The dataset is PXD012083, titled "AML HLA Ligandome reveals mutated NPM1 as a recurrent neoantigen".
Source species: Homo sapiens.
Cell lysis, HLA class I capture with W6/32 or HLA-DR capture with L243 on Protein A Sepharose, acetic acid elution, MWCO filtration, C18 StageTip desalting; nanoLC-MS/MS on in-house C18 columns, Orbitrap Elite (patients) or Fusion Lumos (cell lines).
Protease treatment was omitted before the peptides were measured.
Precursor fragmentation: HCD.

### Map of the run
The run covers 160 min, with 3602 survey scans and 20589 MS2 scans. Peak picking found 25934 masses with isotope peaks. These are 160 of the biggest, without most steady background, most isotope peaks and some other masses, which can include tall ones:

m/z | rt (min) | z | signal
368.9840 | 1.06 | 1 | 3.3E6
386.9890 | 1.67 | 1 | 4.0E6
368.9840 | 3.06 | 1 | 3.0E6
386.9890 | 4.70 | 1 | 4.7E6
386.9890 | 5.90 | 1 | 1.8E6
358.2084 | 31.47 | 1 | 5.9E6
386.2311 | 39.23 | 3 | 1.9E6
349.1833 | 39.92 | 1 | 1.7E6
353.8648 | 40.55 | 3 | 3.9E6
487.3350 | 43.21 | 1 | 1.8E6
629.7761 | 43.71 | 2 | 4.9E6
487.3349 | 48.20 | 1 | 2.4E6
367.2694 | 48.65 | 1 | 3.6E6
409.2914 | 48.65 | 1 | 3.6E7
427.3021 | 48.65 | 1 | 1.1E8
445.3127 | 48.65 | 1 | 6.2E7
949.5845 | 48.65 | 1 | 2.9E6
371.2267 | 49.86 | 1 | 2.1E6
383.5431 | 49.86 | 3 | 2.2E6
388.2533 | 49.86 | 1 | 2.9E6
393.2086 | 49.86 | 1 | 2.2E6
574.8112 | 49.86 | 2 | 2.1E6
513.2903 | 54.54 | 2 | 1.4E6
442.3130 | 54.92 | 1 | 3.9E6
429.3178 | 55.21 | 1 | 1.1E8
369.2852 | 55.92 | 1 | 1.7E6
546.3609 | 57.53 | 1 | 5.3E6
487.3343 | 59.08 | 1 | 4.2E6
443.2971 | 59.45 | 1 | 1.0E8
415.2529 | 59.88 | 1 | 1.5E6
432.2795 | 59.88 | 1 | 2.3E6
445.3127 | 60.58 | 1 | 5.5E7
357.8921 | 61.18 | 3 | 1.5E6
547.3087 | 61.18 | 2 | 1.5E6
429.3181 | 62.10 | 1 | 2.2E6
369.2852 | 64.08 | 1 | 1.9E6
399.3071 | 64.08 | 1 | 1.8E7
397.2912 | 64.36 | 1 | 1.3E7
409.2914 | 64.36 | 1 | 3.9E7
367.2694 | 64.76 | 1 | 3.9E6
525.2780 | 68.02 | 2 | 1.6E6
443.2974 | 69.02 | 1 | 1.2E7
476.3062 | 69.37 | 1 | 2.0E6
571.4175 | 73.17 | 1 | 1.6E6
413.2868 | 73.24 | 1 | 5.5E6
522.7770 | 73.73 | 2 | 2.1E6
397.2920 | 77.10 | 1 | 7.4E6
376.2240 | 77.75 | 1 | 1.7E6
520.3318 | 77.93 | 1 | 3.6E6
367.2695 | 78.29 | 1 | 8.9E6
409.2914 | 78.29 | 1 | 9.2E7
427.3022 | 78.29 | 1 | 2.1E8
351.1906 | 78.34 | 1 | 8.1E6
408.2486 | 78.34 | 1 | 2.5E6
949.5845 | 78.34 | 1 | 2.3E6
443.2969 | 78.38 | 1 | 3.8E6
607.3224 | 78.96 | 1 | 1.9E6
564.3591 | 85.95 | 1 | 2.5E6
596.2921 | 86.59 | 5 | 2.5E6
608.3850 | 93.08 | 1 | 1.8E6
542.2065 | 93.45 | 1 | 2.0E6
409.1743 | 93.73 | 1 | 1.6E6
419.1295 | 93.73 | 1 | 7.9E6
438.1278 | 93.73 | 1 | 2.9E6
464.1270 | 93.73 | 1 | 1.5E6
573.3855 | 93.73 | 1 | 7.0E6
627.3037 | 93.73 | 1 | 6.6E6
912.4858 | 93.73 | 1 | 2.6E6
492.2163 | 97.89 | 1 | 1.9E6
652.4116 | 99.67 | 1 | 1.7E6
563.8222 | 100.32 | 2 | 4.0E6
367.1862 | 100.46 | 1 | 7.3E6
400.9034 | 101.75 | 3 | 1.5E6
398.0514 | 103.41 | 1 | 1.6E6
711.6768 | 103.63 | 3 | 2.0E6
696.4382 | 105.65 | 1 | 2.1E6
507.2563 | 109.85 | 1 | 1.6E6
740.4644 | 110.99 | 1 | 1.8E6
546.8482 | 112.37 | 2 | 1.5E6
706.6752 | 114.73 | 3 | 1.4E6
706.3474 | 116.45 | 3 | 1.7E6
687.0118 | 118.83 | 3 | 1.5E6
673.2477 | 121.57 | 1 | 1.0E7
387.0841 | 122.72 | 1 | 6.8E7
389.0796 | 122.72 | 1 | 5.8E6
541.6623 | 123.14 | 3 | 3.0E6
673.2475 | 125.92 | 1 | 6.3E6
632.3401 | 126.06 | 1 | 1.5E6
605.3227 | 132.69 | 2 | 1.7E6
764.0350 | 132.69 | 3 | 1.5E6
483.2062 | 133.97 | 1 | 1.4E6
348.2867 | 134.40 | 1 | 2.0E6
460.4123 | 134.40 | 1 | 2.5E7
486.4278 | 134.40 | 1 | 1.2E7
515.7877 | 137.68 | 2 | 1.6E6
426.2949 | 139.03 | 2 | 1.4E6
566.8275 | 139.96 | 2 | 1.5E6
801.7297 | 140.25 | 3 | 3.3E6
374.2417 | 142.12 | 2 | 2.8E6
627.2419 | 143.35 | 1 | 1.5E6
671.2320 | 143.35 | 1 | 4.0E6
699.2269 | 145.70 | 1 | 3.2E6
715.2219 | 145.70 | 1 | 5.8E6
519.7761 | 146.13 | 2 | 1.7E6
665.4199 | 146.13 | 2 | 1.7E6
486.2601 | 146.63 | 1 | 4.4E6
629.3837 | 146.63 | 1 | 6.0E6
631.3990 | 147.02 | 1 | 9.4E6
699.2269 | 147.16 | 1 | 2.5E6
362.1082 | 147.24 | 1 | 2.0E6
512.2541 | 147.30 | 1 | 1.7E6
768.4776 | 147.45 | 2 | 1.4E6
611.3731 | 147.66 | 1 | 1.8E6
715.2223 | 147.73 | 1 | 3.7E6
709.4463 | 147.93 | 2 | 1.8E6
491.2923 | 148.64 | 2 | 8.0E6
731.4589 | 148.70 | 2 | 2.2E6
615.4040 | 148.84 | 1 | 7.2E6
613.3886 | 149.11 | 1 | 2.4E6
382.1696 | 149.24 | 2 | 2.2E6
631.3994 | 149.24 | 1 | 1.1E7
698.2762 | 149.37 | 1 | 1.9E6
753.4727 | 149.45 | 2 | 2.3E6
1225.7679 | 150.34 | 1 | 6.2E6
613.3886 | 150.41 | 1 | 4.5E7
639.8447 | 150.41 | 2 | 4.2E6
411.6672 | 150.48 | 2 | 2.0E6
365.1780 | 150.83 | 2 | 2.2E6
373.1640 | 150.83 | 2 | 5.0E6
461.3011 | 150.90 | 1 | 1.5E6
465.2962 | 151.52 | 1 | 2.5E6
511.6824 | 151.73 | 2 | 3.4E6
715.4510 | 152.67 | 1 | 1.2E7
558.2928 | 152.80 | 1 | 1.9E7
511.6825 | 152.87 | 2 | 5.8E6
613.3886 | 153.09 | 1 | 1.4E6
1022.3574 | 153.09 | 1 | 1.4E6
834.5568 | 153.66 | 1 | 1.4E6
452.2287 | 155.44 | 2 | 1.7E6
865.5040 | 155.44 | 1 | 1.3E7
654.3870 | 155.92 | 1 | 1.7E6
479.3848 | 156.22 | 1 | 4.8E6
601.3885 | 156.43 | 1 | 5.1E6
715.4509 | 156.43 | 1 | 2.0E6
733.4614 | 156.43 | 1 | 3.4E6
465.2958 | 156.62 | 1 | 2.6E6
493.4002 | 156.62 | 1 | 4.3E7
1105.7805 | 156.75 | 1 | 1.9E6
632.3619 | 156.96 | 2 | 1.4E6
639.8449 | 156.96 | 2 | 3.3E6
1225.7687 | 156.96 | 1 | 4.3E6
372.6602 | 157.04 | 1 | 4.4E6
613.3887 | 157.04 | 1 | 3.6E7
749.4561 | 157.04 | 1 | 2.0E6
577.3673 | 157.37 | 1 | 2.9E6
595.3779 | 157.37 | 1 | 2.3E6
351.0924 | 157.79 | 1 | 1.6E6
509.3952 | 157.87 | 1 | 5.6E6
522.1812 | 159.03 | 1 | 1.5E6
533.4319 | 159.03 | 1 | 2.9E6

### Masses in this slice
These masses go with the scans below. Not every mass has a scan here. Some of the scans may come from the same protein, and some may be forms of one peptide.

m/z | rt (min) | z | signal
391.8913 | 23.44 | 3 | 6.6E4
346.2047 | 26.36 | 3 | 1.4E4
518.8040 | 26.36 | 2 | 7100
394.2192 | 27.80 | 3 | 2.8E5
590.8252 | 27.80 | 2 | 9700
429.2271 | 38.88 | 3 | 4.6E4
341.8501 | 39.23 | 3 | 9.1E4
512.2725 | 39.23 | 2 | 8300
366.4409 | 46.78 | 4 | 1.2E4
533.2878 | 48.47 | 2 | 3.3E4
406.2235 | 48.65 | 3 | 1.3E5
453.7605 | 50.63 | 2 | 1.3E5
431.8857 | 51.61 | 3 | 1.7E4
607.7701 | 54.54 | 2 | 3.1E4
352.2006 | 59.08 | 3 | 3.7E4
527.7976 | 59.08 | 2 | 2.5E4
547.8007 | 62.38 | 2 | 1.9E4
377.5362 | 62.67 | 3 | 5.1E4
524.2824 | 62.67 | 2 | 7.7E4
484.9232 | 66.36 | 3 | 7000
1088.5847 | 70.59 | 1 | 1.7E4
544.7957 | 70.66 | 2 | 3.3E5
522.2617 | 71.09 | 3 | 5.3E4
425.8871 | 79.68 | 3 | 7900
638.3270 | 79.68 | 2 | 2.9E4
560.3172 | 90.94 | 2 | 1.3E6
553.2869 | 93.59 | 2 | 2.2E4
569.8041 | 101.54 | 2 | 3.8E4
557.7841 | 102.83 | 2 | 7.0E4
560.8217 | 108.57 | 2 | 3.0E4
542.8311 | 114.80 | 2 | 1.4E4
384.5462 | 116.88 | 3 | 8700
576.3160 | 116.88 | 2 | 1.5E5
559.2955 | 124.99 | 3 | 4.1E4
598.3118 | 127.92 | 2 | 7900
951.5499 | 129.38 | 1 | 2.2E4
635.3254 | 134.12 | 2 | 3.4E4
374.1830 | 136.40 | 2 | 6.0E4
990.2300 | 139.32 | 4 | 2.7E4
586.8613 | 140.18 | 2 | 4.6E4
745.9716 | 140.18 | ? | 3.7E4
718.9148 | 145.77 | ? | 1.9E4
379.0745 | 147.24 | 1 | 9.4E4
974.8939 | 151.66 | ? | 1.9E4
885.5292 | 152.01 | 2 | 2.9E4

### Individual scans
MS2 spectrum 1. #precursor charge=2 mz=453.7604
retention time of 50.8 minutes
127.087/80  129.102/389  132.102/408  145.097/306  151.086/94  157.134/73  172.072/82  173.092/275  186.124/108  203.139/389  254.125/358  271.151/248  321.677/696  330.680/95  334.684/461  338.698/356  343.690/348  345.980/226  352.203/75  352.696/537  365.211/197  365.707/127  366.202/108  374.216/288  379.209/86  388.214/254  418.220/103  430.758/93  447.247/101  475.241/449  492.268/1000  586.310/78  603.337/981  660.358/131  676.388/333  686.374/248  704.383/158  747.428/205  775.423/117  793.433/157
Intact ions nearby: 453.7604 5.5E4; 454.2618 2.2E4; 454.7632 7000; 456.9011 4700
Candidate: NRFGKTAL
Reliability: secure
Not ruled out: nothing close
Protein: Cyclin-dependent kinase 4 inhibitor D (CDKN2D, P55273)
Ions assigned: 132.102 (y1); 145.097 (internal-TA-CO); 173.092 (internal-TA); 186.124 (internal-GK); 203.139 (y2); 254.125 (b2-NH3); 271.151 (b2); 343.690 (b6-H2O 2+); 352.696 (b6 2+); 379.209 (b7-H2O 2+); 388.214 (b7 2+); 418.220 (b3); 447.247 (a4); 475.241 (b4); 586.310 (b5-NH3); 603.337 (b5); 676.388 (a6); 686.374 (b6-H2O); 704.383 (b6); 747.428 (a7); 775.423 (b7)

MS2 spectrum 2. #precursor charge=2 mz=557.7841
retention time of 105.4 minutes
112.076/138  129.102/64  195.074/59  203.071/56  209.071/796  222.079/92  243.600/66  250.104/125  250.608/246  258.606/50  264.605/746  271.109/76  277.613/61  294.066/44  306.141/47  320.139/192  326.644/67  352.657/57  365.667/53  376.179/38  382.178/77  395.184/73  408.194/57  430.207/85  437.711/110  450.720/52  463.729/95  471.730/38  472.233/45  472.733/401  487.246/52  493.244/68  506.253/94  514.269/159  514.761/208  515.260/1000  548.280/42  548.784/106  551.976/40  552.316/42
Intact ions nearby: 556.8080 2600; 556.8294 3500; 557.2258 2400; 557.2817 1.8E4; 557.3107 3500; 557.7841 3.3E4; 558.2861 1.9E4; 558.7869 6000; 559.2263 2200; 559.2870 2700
Candidate: no peptide assigned

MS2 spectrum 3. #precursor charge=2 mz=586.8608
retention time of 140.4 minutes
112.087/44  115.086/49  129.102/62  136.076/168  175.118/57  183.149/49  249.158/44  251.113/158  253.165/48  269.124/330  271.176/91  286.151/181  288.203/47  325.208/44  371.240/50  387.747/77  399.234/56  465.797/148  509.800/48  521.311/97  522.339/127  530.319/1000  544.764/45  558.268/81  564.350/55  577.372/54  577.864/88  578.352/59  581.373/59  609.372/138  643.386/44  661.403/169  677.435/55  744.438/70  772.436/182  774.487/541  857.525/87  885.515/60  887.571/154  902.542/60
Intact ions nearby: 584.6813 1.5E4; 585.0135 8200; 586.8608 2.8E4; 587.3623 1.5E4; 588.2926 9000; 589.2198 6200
Candidate: ERLPLYLRL
Reliability: probable
Not ruled out: nothing close
Protein: Short transient receptor potential channel 4-associated protein (TRPC4AP, Q8TEL6)
Ions assigned: 112.087 (Imm-R-NH3); 136.076 (Imm-Y); 269.124 (b2-NH3); 271.176 (y2-NH3); 286.151 (b2); 288.203 (y2); 371.240 (a3); 387.747 (y6 2+); 399.234 (b3); 521.311 (b8 2+); 522.339 (y8 2+); 564.350 (y4); 578.352 (prec-NH3 2+); 581.373 (a5); 609.372 (b5); 677.435 (y5); 744.438 (a6); 772.436 (b6); 774.487 (y6); 857.525 (a7); 885.515 (b7); 887.571 (y7)

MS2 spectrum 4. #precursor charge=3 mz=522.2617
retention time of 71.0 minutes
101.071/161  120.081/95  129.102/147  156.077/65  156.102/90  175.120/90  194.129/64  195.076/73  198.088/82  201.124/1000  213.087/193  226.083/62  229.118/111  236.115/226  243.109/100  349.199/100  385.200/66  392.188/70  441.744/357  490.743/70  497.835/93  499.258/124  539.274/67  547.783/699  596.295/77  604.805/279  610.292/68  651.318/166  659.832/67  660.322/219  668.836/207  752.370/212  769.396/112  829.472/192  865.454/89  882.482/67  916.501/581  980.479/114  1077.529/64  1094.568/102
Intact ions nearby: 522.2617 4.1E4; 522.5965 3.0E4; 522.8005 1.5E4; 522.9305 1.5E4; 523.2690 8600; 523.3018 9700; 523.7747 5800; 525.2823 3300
Candidate: DIQNPDITSSRYR
Reliability: secure
Not ruled out: nothing close
Protein: Actin nucleation-promoting factor WAS (WAS, P42768)
Ions assigned: 101.071 (Imm-Q); 175.120 (y1); 201.124 (a2); 213.087 (internal-PD); 229.118 (b2); 243.109 (internal-QN); 385.200 (y6 2+); 441.744 (y7 2+); 490.743 (y8-NH3 2+); 499.258 (y8 2+); 539.274 (y9-NH3 2+); 547.783 (y9 2+); 596.295 (y10-NH3 2+); 604.805 (y10 2+); 651.318 (y5-NH3); 659.832 (y11-H2O 2+); 660.322 (y11-NH3 2+); 668.836 (y11 2+); 752.370 (y6-NH3); 769.396 (y6); 865.454 (y7-NH3); 882.482 (y7); 980.479 (y8-NH3); 1077.529 (y9-NH3); 1094.568 (y9)

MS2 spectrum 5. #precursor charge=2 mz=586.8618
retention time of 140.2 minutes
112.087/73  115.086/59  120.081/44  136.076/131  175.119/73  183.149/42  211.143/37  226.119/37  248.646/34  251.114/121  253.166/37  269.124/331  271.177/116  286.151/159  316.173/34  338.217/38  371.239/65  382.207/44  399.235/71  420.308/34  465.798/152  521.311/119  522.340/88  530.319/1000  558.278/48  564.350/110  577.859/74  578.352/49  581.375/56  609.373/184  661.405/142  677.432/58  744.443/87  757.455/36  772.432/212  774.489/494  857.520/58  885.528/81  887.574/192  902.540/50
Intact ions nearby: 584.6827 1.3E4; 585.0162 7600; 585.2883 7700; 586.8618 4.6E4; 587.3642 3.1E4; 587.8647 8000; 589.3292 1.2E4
Same precursor as scan 3 and at about the same time. Recurring here: scan 3's b6, b7, b8 2+, y4, y5, y6, y7 and y8 2+.
Candidate: ERLPLYLRL
Reliability: probable
Not ruled out: nothing close
Protein: Short transient receptor potential channel 4-associated protein (TRPC4AP, Q8TEL6)
Ions assigned: 112.087 (Imm-R-NH3); 136.076 (Imm-Y); 183.149 (internal-LP-CO); 211.143 (internal-LP); 248.646 (b4 2+); 269.124 (b2-NH3); 271.177 (y2-NH3); 286.151 (b2); 371.239 (a3); 382.207 (b3-NH3); 399.235 (b3); 521.311 (b8 2+); 522.340 (y8 2+); 564.350 (y4); 577.859 (prec-H2O 2+); 578.352 (prec-NH3 2+); 581.375 (a5); 609.373 (b5); 677.432 (y5); 744.443 (a6); 757.455 (y6-NH3); 772.432 (b6); 774.489 (y6); 857.520 (a7); 885.528 (b7); 887.574 (y7)

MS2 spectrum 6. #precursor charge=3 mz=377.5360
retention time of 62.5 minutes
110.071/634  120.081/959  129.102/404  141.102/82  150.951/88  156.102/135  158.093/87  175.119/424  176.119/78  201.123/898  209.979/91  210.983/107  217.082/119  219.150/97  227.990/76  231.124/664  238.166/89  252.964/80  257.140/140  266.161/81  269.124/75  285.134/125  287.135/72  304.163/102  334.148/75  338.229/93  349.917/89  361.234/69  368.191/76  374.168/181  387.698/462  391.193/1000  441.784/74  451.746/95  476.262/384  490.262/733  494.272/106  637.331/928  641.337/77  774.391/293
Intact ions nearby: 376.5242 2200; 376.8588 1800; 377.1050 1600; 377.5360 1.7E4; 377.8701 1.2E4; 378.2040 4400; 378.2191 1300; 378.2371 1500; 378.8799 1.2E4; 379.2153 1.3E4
Candidate: DIKHFVSER
Reliability: secure
Not ruled out: nothing close
Protein: Spermatogenesis-associated serine-rich protein 2 (SPATS2, Q86XZ4)
Ions assigned: 110.071 (Imm-H); 120.081 (Imm-F); 158.093 (y1-NH3); 175.119 (y1); 201.123 (a2); 217.082 (internal-SE); 238.166 (internal-KH-CO); 257.140 (internal-HF-CO); 266.161 (internal-KH); 285.134 (internal-HF); 287.135 (y2-NH3); 304.163 (y2); 374.168 (y3-NH3); 387.698 (y6 2+); 391.193 (y3); 451.746 (y7 2+); 476.262 (b4-H2O); 490.262 (y4); 494.272 (b4); 637.331 (y5); 641.337 (b5); 774.391 (y6)

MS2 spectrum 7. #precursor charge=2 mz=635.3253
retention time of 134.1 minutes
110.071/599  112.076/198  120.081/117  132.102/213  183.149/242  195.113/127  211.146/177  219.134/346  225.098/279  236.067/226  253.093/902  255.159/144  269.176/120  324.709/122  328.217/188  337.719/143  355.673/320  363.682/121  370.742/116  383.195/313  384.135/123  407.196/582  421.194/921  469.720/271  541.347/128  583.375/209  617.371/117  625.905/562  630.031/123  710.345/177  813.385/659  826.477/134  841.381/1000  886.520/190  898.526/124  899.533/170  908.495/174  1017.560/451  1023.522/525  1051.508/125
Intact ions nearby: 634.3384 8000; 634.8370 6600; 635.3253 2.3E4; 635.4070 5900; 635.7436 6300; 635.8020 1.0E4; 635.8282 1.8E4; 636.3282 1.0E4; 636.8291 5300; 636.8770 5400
Candidate: DHMLRGMPLSL
Reliability: secure
Not ruled out: nothing close
Protein: Transmembrane channel-like protein 6 (TMC6, Q7Z403)
Ions assigned: 110.071 (Imm-H); 132.102 (y1); 183.149 (internal-PL-CO); 211.146 (internal-PL); 219.134 (y2); 225.098 (a2); 253.093 (b2); 355.673 (b6 2+); 384.135 (b3); 421.194 (b7 2+); 469.720 (b8 2+); 710.345 (b6); 813.385 (a7); 841.381 (b7); 886.520 (y8); 1017.560 (y9); 1023.522 (a9); 1051.508 (b9)

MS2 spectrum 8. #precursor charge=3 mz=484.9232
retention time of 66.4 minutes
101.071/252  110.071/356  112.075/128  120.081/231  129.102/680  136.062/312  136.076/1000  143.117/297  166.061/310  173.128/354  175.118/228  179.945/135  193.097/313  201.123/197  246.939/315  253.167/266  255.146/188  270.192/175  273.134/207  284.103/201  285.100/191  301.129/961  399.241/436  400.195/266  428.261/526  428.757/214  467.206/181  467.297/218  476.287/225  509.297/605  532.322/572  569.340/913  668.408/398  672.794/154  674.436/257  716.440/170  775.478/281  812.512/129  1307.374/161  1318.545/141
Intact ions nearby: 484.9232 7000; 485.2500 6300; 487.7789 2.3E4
Candidate: no reliable match

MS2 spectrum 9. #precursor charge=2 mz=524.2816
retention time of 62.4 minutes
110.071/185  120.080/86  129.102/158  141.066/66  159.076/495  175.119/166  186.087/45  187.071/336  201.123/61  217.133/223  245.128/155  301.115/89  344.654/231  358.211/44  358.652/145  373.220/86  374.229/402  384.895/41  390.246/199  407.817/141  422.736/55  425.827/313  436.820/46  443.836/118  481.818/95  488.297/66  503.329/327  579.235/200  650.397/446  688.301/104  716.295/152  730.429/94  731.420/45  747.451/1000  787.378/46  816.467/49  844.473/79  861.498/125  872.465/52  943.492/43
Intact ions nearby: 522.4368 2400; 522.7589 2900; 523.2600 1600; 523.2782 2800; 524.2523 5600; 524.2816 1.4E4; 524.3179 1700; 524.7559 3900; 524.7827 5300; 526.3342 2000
Candidate: DANPFLSKR
Reliability: secure
Not ruled out: nothing close
Protein: Histone-lysine N-methyltransferase, H3 lysine-79 specific (DOT1L, Q8TEK3)
Ions assigned: 120.080 (Imm-F); 159.076 (a2); 175.119 (y1); 186.087 (internal-AN); 187.071 (b2); 201.123 (internal-LS); 217.133 (internal-PF-CO); 245.128 (internal-PF); 301.115 (b3); 358.211 (internal-PFL); 373.220 (y3-NH3); 374.229 (y6 2+); 390.246 (y3); 422.736 (y7-NH3 2+); 503.329 (y4); 650.397 (y5); 730.429 (y6-NH3); 747.451 (y6); 844.473 (y7-NH3); 861.498 (y7)

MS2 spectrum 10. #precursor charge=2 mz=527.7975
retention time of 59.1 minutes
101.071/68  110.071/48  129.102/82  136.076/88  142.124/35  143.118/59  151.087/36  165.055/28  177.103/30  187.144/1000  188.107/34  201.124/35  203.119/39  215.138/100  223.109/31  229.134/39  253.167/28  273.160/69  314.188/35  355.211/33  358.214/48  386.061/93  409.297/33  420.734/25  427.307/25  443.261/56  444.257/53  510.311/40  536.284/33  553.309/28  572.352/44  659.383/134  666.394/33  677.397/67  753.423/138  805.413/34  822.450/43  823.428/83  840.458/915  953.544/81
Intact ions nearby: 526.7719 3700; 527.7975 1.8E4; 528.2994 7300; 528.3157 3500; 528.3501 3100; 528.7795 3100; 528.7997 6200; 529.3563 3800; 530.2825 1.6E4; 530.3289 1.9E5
Candidate: TLSSIRSKY
Reliability: secure
Not ruled out: nothing close
Protein: Protein mono-ADP-ribosyltransferase PARP14 (PARP14, Q460N5)
Ions assigned: 136.076 (Imm-Y); 187.144 (a2); 201.124 (internal-LS); 215.138 (b2); 420.734 (y7 2+); 444.257 (internal-SSIR); 536.284 (y4-NH3); 553.309 (y4); 666.394 (y5); 753.423 (y6); 822.450 (y7-H2O); 823.428 (y7-NH3); 840.458 (y7); 953.544 (y8)

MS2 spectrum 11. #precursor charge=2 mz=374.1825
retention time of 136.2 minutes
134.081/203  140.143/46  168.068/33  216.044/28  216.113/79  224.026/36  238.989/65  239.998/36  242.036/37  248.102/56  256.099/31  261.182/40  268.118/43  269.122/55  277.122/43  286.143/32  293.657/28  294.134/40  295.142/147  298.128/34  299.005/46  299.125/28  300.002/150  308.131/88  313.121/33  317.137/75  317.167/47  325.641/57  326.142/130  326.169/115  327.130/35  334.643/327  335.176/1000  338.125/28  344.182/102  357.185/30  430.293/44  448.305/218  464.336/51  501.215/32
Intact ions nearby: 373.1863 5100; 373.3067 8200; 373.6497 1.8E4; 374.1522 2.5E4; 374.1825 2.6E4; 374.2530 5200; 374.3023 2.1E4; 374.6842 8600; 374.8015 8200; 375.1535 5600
Candidate: none found

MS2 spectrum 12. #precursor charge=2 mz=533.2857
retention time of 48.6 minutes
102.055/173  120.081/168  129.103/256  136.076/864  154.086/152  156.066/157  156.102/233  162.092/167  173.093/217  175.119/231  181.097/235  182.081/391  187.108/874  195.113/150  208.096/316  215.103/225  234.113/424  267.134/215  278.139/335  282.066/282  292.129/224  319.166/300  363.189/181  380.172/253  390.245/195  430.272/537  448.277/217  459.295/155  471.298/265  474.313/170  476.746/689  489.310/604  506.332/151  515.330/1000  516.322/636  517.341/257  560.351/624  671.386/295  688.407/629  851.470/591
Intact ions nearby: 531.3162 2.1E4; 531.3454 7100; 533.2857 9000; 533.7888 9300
Candidate: DVYQAVSKR
Reliability: secure
Not ruled out: nothing close
Protein: Myb/SANT-like DNA-binding domain-containing protein 7 (MSANTD7, A0A1W2PQ72)
Ions assigned: 136.076 (Imm-Y); 175.119 (y1); 187.108 (a2); 215.103 (b2); 390.245 (y3); 471.298 (y4-H2O); 489.310 (y4); 560.351 (y5); 671.386 (y6-NH3); 688.407 (y6); 851.470 (y7)

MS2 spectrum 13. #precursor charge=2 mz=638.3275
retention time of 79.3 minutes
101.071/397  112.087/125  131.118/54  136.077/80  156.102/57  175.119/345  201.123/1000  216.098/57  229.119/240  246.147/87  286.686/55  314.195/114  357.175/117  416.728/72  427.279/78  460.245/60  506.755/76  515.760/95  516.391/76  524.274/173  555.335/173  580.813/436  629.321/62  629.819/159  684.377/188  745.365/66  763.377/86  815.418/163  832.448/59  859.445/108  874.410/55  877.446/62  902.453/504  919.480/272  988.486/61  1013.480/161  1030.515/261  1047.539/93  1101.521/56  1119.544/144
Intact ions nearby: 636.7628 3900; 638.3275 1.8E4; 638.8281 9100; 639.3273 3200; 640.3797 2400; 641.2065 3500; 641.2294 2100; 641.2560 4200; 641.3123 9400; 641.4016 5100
Candidate: DLQSMEQIRR
Reliability: probable
Not ruled out: nothing close
Protein: Serine/threonine-protein phosphatase PP1-alpha catalytic subunit (PPP1CA, P62136) (or a close relative)
Ions assigned: 101.071 (Imm-Q); 112.087 (Imm-R-NH3); 175.119 (y1); 201.123 (a2); 216.098 (internal-QS); 229.119 (b2); 314.195 (y2-NH3); 357.175 (b3); 416.728 (y6 2+); 427.279 (y3-NH3); 460.245 (y7 2+); 515.760 (y8-NH3 2+); 524.274 (y8 2+); 555.335 (y4-NH3); 580.813 (y9 2+); 629.321 (prec-H2O 2+); 629.819 (prec-NH3 2+); 684.377 (y5-NH3); 815.418 (y6-NH3); 832.448 (y6); 902.453 (y7-NH3); 919.480 (y7); 1030.515 (y8-NH3); 1047.539 (y8)

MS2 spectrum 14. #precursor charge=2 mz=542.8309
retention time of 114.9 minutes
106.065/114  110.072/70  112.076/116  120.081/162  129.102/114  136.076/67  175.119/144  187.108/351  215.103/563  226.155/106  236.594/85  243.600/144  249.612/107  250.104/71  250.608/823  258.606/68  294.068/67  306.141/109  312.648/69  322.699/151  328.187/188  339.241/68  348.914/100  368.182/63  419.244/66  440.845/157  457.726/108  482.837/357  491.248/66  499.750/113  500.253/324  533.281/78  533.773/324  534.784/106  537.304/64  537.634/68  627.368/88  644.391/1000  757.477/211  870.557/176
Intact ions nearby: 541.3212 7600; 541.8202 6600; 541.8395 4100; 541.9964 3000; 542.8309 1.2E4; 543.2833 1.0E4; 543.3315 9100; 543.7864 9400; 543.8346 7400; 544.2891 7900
Candidate: DVLIPKIMR
Reliability: secure
Not ruled out: nothing close
Protein: COX assembly mitochondrial protein homolog (CMC1, Q7Z7K0)
Ions assigned: 175.119 (y1); 187.108 (a2); 215.103 (b2); 226.155 (internal-PK); 322.699 (y5 2+); 328.187 (b3); 339.241 (internal-IPK); 419.244 (y3); 627.368 (y5-NH3); 644.391 (y5); 757.477 (y6); 870.557 (y7)

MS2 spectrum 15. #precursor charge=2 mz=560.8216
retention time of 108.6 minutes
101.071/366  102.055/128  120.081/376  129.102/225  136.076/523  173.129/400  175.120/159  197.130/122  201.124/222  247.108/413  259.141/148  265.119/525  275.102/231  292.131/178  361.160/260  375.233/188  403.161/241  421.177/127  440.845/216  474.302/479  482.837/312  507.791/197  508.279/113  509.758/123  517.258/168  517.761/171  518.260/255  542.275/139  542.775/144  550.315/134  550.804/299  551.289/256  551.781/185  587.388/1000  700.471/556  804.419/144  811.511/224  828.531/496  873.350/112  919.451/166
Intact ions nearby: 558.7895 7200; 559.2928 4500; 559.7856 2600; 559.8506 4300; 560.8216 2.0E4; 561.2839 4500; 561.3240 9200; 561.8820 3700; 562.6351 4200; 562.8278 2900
Candidate: EYQILVVTR
Reliability: secure
Not ruled out: nothing close
Protein: HCLS1-binding protein 3 (HS1BP3, Q53T59)
Ions assigned: 101.071 (Imm-Q); 102.055 (a1); 136.076 (Imm-Y); 173.129 (internal-VT-CO); 175.120 (y1); 201.124 (internal-VT); 259.141 (y2-NH3); 265.119 (a2); 275.102 (b2-H2O); 292.131 (internal-YQ); 375.233 (y3); 403.161 (b3-H2O); 421.177 (b3); 474.302 (y4); 587.388 (y5); 700.471 (y6); 811.511 (y7-NH3); 828.531 (y7)

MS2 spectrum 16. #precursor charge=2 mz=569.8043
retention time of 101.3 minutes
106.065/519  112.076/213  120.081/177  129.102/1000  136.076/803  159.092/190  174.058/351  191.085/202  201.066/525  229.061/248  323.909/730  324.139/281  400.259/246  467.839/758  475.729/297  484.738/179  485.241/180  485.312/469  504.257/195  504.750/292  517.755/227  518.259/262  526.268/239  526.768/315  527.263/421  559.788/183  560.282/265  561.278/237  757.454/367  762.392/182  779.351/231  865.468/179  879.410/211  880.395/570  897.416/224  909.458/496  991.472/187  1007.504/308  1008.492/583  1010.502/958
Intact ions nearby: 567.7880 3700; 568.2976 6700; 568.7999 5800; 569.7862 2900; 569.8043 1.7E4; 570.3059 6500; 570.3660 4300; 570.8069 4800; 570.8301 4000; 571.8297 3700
Candidate: KTFRWSSNL
Reliability: secure
Not ruled out: nothing close
Protein: Zinc finger protein 445 (ZNF445, P59923)
Ions assigned: 120.081 (Imm-F); 159.092 (Imm-W); 504.257 (b8 2+); 762.392 (y6); 909.458 (y7); 1007.504 (b8); 1010.502 (y8)

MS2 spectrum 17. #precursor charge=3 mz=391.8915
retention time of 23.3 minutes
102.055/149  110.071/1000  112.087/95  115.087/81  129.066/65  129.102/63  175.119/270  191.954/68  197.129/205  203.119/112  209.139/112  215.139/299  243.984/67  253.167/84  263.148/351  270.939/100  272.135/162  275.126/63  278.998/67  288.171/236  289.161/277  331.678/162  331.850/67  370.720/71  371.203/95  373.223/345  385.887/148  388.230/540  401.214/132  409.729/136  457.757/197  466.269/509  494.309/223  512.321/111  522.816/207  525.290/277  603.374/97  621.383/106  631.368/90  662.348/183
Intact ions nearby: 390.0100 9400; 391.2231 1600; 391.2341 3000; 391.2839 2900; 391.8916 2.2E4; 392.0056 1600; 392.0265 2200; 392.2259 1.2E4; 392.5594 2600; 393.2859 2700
Candidate: EILRHHVNR
Reliability: secure
Not ruled out: nothing close
Protein: Uncharacterized protein CXorf38 (CXorf38, Q8TB03)
Ions assigned: 102.055 (a1); 110.071 (Imm-H); 112.087 (Imm-R-NH3); 175.119 (y1); 215.139 (a2); 263.148 (y4 2+); 272.135 (y2-NH3); 275.126 (internal-HH); 289.161 (y2); 331.678 (y5 2+); 371.203 (y3-NH3); 385.887 (prec-H2O 3+); 388.230 (y3); 401.214 (y6-NH3 2+); 409.729 (y6 2+); 457.757 (y7-NH3 2+); 466.269 (y7 2+); 494.309 (b4-H2O); 512.321 (b4); 522.816 (y8 2+); 525.290 (y4); 631.368 (b5-H2O); 662.348 (y5)

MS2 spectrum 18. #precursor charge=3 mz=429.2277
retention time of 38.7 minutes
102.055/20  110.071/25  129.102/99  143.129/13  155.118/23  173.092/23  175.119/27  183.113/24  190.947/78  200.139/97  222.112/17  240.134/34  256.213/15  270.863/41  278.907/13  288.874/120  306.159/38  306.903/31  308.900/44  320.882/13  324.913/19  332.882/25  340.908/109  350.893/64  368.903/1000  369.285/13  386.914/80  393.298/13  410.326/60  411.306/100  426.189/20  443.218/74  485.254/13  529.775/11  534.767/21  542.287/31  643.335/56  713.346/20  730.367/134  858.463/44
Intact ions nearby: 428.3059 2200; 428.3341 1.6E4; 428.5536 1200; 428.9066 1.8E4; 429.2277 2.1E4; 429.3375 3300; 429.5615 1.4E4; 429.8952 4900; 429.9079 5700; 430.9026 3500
Candidate: NLAEKSTVHMR
Reliability: secure
Not ruled out: nothing close
Protein: Vacuolar fusion protein CCZ1 homolog (CCZ1, P86791)
Ions assigned: 102.055 (Imm-E); 110.071 (Imm-H); 175.119 (y1); 200.139 (a2); 222.112 (y3 2+); 306.159 (y2); 426.189 (y3-NH3); 443.218 (y3); 485.254 (y8-H2O 2+); 529.775 (y9 2+); 542.287 (y4); 643.335 (b6); 713.346 (y6-NH3); 730.367 (y6); 858.463 (y7)

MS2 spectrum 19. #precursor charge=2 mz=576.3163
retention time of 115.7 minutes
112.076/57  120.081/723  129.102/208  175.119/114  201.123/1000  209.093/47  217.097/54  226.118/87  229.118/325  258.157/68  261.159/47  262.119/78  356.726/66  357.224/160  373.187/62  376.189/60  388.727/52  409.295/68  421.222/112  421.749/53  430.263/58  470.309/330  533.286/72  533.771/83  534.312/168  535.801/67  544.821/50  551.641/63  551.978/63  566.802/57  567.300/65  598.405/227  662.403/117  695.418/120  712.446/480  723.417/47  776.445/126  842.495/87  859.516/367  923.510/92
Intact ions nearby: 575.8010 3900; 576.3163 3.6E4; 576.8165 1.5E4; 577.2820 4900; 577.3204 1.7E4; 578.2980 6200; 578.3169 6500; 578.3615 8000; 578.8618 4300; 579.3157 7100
Candidate: DLFNKLVM[Oxidation]R
Reliability: secure
Not ruled out: nothing close
Protein: WAS protein family homolog 2 (WASH2P, Q6VEQ5) (or a close relative)
Ions assigned: 120.081 (Imm-F); 175.119 (y1); 201.123 (a2); 229.118 (b2); 258.157 (y2-CH4SO); 261.159 (internal-LF); 262.119 (internal-FN); 356.726 (y6-CH4SO 2+); 357.224 (y3-CH4SO); 376.189 (b3); 388.727 (y6 2+); 421.222 (y3); 470.309 (y4-CH4SO); 534.312 (y4); 598.405 (y5-CH4SO); 662.403 (y5); 712.446 (y6-CH4SO); 776.445 (y6); 859.516 (y7-CH4SO); 923.510 (y7)

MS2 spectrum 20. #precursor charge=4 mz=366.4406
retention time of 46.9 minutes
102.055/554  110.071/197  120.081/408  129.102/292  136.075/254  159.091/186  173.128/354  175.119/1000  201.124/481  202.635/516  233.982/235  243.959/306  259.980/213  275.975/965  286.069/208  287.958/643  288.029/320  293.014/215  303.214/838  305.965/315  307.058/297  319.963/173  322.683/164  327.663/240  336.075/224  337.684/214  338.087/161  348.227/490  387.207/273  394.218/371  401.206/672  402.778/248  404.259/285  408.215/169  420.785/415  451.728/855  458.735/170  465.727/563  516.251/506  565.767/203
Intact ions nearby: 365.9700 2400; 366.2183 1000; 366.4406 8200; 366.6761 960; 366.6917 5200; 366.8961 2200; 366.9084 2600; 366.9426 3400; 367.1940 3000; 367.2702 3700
Candidate: DIRRMEEETKR
Reliability: probable
Not ruled out: nothing close
Protein: Phosphatidylinositol transfer protein alpha isoform (PITPNA, Q00169)
Ions assigned: 102.055 (Imm-E); 175.119 (y1); 201.124 (a2); 202.635 (y3 2+); 303.214 (y2); 337.684 (y10 4+); 401.206 (b6 2+); 404.259 (y3); 465.727 (b7 2+)

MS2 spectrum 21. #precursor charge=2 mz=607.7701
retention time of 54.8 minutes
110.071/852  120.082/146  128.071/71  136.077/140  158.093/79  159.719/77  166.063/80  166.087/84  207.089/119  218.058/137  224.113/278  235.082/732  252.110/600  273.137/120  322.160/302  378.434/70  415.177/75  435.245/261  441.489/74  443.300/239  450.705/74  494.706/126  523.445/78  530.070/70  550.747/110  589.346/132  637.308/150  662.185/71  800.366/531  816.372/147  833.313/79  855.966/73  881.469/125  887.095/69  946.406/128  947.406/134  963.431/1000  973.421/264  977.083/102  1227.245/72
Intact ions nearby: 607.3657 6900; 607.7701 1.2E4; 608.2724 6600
Candidate: NHYYRNNSF
Reliability: secure
Not ruled out: nothing close
Protein: Poly(A)-specific ribonuclease PARN (PARN, O95453)
Ions assigned: 110.071 (Imm-H); 120.082 (Imm-F); 136.077 (Imm-Y); 166.087 (y1); 224.113 (a2); 235.082 (b2-NH3); 252.110 (b2); 415.177 (b3); 550.747 (y8 2+); 637.308 (y5); 800.366 (y6); 946.406 (y7-NH3); 947.406 (y7-NH3 M+1); 963.431 (y7)

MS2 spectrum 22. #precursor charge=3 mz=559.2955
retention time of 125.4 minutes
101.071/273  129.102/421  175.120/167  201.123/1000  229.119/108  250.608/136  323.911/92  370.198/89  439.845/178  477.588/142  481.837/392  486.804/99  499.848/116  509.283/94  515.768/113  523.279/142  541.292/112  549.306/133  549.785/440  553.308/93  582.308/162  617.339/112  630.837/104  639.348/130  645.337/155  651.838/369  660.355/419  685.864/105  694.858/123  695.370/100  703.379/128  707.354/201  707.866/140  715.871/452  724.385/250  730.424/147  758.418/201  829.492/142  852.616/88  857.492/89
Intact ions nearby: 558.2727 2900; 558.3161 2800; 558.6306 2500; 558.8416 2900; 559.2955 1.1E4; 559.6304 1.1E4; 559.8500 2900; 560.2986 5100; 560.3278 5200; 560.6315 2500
Against scan 13, the neutral mass is about 400.22 Da heavier. Shared peaks include scan 13's b2 and y1. Shifted by that mass, divided by the ion's charge: that scan's y7 2+ to 660.355 (y10 2+ here), y8 2+ to 724.385 (y11 2+ here).
Candidate: DLQSMEQIRRIMR
Reliability: probable
Not ruled out: nothing close
Protein: Serine/threonine-protein phosphatase PP1-alpha catalytic subunit (PPP1CA, P62136) (or a close relative)
Ions assigned: 101.071 (Imm-Q); 175.120 (y1); 201.123 (a2); 229.119 (b2); 486.804 (y7 2+); 651.838 (y10-NH3 2+); 660.355 (y10 2+); 685.864 (b11 2+); 715.871 (y11-NH3 2+); 724.385 (y11 2+)

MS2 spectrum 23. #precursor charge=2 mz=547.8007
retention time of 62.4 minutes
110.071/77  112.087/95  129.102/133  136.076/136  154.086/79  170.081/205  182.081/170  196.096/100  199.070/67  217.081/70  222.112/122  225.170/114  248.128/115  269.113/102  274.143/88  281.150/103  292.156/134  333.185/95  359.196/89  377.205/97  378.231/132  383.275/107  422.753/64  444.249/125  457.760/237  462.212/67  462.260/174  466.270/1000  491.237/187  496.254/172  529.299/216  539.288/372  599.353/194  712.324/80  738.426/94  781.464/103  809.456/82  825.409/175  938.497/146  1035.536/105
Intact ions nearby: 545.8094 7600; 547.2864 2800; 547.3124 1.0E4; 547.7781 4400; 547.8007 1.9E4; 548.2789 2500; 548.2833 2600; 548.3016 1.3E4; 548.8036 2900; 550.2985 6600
Candidate: RLLTDRASY
Reliability: secure
Not ruled out: nothing close
Protein: Alpha-(1,3)-fucosyltransferase 4 (FUT4, P22083)
Ions assigned: 112.087 (Imm-R-NH3); 136.076 (Imm-Y); 182.081 (y1); 269.113 (y2); 378.231 (b6 2+); 383.275 (b3); 496.254 (y4); 539.288 (prec-NH3 2+); 599.353 (b5); 712.324 (y6); 738.426 (b6-NH3); 809.456 (b7-NH3); 825.409 (y7); 938.497 (y8)

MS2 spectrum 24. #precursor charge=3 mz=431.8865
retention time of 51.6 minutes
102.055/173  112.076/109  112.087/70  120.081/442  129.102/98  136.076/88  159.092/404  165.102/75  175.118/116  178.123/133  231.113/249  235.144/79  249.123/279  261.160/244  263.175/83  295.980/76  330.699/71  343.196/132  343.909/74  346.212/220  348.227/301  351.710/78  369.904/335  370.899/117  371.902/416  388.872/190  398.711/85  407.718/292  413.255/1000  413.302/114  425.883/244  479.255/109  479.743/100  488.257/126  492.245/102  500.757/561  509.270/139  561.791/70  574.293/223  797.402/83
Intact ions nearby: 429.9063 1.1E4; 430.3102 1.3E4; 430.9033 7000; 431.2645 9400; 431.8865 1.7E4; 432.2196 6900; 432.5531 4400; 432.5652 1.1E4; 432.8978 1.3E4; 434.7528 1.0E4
Candidate: EFWERSRQR
Reliability: probable
Not ruled out: nothing close
Protein: Pre-mRNA-splicing factor ATP-dependent RNA helicase PRP16 (DHX38, Q92620)
Ions assigned: 102.055 (a1); 112.087 (Imm-R-NH3); 120.081 (Imm-F); 159.092 (Imm-W); 175.118 (y1); 249.123 (a2); 343.196 (y5-NH3 2+); 351.710 (y5 2+); 388.872 (y8 3+); 407.718 (y6-NH3 2+); 425.883 (prec-H2O 3+); 500.757 (y7-NH3 2+); 509.270 (y7 2+); 574.293 (y8-NH3 2+)

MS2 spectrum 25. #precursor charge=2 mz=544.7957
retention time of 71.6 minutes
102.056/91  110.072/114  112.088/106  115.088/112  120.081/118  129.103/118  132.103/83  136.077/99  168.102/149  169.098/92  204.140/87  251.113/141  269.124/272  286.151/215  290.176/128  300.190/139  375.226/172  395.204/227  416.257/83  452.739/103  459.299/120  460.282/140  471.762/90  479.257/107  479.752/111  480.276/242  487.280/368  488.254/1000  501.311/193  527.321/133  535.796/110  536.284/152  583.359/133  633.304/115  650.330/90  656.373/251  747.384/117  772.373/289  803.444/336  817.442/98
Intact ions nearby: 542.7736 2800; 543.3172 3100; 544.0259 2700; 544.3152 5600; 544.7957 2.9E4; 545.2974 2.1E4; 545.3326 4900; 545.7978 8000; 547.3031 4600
Candidate: ERFAERPAL
Reliability: secure
Not ruled out: nothing close
Protein: Protein phosphatase 1 regulatory subunit 12C (PPP1R12C, Q9BZL4)
Ions assigned: 102.056 (a1); 112.088 (Imm-R-NH3); 120.081 (Imm-F); 132.103 (y1); 169.098 (internal-PA); 269.124 (b2-NH3); 286.151 (b2); 300.190 (y3); 395.204 (b6 2+); 471.762 (y8-NH3 2+); 479.257 (b8 2+); 480.276 (y8 2+); 535.796 (prec-H2O 2+); 536.284 (prec-NH3 2+); 633.304 (b5); 656.373 (y6); 772.373 (b6-NH3); 803.444 (y7)

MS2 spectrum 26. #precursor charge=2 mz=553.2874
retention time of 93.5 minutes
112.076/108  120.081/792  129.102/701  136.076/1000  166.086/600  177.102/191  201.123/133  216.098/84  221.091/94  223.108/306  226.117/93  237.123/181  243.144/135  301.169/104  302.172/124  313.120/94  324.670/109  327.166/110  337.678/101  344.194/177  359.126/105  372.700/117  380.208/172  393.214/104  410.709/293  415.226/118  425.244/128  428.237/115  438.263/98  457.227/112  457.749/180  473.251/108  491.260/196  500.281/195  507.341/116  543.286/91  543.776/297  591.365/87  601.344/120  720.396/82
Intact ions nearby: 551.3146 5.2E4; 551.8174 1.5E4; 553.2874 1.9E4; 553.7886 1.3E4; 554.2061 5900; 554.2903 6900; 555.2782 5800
Candidate: KTNKFTYGF
Reliability: secure
Not ruled out: nothing close
Protein: V-type proton ATPase 116 kDa subunit a 1 (ATP6V0A1, Q93050)
Ions assigned: 120.081 (Imm-F); 136.076 (Imm-Y); 166.086 (y1); 223.108 (y2); 327.166 (b3-NH3); 344.194 (b3); 491.260 (internal-TNKF); 601.344 (b5-H2O); 720.396 (b6)

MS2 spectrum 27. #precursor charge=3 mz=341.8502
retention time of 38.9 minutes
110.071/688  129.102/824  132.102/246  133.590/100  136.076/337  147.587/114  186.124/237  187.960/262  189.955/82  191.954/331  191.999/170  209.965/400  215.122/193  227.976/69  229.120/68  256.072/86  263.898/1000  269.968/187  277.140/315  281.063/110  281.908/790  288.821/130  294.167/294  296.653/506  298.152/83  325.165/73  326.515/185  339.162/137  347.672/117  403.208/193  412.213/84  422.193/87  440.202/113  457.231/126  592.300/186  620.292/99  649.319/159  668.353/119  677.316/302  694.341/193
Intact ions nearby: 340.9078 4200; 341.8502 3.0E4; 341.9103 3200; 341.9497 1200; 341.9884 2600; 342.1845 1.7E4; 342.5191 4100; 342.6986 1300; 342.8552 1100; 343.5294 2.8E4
Candidate: HRYYGKSL
Reliability: secure
Not ruled out: nothing close
Protein: Dipeptidyl peptidase 2 (DPP7, Q9UHL4)
Ions assigned: 110.071 (Imm-H); 132.102 (y1); 136.076 (Imm-Y); 147.587 (b2 2+); 229.120 (b3 2+); 277.140 (b2-NH3); 294.167 (b2); 339.162 (b5 2+); 403.208 (b6 2+); 440.202 (b3-NH3); 457.231 (b3); 592.300 (a4); 620.292 (b4); 649.319 (a5); 677.316 (b5)

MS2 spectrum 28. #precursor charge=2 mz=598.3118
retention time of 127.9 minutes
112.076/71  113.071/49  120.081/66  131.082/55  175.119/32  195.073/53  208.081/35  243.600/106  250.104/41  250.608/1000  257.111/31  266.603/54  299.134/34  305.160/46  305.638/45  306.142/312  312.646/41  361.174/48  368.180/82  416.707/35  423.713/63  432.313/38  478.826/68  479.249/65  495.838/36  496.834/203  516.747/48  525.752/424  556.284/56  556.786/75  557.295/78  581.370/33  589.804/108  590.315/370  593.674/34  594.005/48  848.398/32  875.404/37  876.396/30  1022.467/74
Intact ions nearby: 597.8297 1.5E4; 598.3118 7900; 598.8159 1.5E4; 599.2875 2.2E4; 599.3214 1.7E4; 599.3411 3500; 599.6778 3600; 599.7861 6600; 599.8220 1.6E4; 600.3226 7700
Candidate: no peptide assigned

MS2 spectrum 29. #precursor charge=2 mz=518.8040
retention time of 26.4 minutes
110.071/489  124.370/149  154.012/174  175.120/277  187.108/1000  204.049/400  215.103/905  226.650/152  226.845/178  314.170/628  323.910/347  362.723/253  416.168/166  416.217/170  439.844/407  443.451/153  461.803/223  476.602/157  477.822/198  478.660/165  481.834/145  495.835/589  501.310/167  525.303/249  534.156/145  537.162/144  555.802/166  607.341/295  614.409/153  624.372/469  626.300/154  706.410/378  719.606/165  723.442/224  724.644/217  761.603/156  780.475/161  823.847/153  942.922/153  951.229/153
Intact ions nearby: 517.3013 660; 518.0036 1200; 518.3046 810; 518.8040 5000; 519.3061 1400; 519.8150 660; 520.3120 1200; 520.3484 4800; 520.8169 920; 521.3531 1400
Candidate: DVVVVHGRR
Reliability: secure
Not ruled out: nothing close
Protein: 3-ketoacyl-CoA thiolase, peroxisomal (ACAA1, P09110)
Ions assigned: 110.071 (Imm-H); 175.120 (y1); 187.108 (a2); 215.103 (b2); 314.170 (b3); 525.303 (y4); 607.341 (y5-NH3); 624.372 (y5); 706.410 (y6-NH3); 723.442 (y6)

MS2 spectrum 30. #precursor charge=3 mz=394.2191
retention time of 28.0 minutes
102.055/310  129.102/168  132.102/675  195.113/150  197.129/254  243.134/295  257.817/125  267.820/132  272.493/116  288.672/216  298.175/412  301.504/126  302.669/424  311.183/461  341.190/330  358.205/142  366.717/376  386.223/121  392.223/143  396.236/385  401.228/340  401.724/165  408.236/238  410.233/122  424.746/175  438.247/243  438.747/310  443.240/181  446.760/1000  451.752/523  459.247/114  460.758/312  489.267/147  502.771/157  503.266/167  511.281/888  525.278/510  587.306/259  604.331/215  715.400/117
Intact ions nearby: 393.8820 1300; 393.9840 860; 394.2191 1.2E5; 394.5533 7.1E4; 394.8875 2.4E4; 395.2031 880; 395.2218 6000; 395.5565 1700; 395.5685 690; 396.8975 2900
Candidate: RRYQKSTEL
Reliability: secure
Not ruled out: nothing close
Protein: Histone H3.1 (H3C1, P68431) (or a close relative)
Ions assigned: 102.055 (Imm-E); 132.102 (y1); 243.134 (y2-H2O); 302.669 (b4 2+); 358.205 (b5-NH3 2+); 366.717 (b5 2+); 401.228 (b6-H2O 2+); 401.724 (b6-NH3 2+); 410.233 (b6 2+); 451.752 (b7-H2O 2+); 459.247 (b3-NH3); 460.758 (b7 2+); 525.278 (b8 2+); 587.306 (b4-NH3); 604.331 (b4); 715.400 (b5-NH3)

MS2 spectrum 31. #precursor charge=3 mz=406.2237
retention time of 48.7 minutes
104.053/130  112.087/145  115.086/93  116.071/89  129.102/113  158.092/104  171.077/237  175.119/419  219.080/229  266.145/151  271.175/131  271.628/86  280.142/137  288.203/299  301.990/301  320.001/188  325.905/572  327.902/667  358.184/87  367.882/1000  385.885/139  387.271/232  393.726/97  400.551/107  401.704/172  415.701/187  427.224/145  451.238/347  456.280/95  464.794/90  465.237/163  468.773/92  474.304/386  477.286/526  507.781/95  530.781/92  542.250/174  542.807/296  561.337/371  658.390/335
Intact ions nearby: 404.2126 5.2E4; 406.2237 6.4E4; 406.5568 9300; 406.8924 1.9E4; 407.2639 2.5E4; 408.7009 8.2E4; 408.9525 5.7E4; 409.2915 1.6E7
Candidate: DMRRPSSVLR
Reliability: secure
Not ruled out: nothing close
Protein: Dedicator of cytokinesis protein 7 (DOCK7, Q96N67)
Ions assigned: 104.053 (Imm-M); 112.087 (Imm-R-NH3); 158.092 (y1-NH3); 175.119 (y1); 219.080 (a2); 271.175 (y2-NH3); 271.628 (b4-NH3 2+); 280.142 (b4 2+); 288.203 (y2); 367.882 (y9 3+); 387.271 (y3); 400.551 (prec-NH3 3+); 415.701 (b7 2+); 465.237 (b8 2+); 474.304 (y4); 477.286 (y8-NH3 2+); 542.250 (b4-NH3); 542.807 (y9-NH3 2+); 561.337 (y5); 658.390 (y6)

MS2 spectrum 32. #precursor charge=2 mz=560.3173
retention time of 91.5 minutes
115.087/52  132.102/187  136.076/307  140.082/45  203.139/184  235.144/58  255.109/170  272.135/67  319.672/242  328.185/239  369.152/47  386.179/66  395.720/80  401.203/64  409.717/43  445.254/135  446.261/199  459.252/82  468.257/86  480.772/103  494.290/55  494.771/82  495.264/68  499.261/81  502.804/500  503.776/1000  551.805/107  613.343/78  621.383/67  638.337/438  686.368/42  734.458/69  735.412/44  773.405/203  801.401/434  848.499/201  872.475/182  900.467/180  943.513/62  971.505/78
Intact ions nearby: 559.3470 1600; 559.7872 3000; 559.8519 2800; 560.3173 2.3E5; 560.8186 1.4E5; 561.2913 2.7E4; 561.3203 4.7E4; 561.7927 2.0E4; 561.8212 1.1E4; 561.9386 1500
Candidate: DRNIRYVAL
Reliability: secure
Not ruled out: nothing close
Protein: AP-1 complex subunit gamma-like 2 (AP1G2, O75843)
Ions assigned: 132.102 (y1); 136.076 (Imm-Y); 203.139 (y2); 255.109 (b2-NH3); 272.135 (b2); 319.672 (b5-NH3 2+); 328.185 (b5 2+); 369.152 (b3-NH3); 386.179 (b3); 401.203 (b6-NH3 2+); 409.717 (b6 2+); 459.252 (b7 2+); 494.290 (y8-NH3 2+); 494.771 (b8 2+); 499.261 (b4); 502.804 (y8 2+); 551.805 (prec-NH3 2+); 638.337 (b5-NH3); 734.458 (y6); 801.401 (b6-NH3); 848.499 (y7); 900.467 (b7-NH3); 971.505 (b8-NH3)

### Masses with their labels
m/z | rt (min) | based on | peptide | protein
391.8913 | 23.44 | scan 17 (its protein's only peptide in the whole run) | EILRHHVNR | CXorf38 (rests on one peptide)
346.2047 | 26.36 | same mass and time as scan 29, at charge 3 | DVVVVHGRR | ACAA1
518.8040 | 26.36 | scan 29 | DVVVVHGRR | ACAA1
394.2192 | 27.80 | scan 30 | RRYQKSTEL | H3C1 (or a close relative)
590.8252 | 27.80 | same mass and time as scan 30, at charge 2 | RRYQKSTEL | H3C1 (or a close relative)
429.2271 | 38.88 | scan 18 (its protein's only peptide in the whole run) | NLAEKSTVHMR | CCZ1 (rests on one peptide)
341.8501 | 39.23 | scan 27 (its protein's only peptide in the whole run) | HRYYGKSL | DPP7 (rests on one peptide)
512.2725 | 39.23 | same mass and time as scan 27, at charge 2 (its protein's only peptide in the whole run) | HRYYGKSL | DPP7 (rests on one peptide)
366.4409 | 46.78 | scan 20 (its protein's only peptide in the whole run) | DIRRMEEETKR | PITPNA (rests on one peptide)
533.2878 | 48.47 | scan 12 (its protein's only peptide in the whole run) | DVYQAVSKR | MSANTD7 (rests on one peptide)
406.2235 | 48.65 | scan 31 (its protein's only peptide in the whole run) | DMRRPSSVLR | DOCK7 (rests on one peptide)
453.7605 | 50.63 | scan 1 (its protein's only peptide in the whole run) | NRFGKTAL | CDKN2D (rests on one peptide)
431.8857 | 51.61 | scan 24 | EFWERSRQR | DHX38
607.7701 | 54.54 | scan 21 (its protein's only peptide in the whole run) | NHYYRNNSF | PARN (rests on one peptide)
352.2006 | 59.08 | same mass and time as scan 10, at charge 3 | TLSSIRSKY | PARP14
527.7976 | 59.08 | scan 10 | TLSSIRSKY | PARP14
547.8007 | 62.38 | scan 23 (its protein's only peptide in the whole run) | RLLTDRASY | FUT4 (rests on one peptide)
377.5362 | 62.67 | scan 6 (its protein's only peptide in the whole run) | DIKHFVSER | SPATS2 (rests on one peptide)
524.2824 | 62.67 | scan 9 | DANPFLSKR | DOT1L
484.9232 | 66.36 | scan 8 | unassigned | -
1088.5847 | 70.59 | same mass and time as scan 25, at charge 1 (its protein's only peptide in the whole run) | ERFAERPAL | PPP1R12C (rests on one peptide)
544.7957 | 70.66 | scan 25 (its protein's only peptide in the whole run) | ERFAERPAL | PPP1R12C (rests on one peptide)
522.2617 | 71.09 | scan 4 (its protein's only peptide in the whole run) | DIQNPDITSSRYR | WAS (rests on one peptide)
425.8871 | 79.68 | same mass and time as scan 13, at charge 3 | DLQSMEQIRR | PPP1CA (or a close relative)
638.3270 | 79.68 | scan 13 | DLQSMEQIRR | PPP1CA (or a close relative)
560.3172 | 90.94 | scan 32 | DRNIRYVAL | AP1G2
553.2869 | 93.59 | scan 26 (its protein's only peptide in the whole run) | KTNKFTYGF | ATP6V0A1 (rests on one peptide)
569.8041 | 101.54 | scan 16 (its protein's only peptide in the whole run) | KTFRWSSNL | ZNF445 (rests on one peptide)
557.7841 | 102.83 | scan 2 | unassigned | -
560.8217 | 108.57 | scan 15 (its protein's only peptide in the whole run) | EYQILVVTR | HS1BP3 (rests on one peptide)
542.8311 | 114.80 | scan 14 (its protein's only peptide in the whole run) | DVLIPKIMR | CMC1 (rests on one peptide)
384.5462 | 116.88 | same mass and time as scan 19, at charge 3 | DLFNKLVM[Oxidation]R | WASH2P (or a close relative)
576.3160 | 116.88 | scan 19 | DLFNKLVM[Oxidation]R | WASH2P (or a close relative)
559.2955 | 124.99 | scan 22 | DLQSMEQIRRIMR | PPP1CA (or a close relative)
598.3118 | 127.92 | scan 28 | unassigned | -
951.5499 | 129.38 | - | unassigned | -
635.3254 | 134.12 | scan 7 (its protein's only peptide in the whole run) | DHMLRGMPLSL | TMC6 (rests on one peptide)
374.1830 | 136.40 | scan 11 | unassigned | -
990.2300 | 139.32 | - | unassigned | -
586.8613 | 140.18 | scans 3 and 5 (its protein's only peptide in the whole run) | ERLPLYLRL | TRPC4AP (rests on one peptide)
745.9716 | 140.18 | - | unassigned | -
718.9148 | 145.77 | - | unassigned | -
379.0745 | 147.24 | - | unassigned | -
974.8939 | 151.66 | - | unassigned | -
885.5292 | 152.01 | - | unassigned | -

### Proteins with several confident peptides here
- Scans 13 and 22: 2 peptides of Serine/threonine-protein phosphatase PP1-alpha catalytic subunit (PPP1CA, P62136). These scans cover residues 179-191 of its 330 residues. Each could also come from a close relative.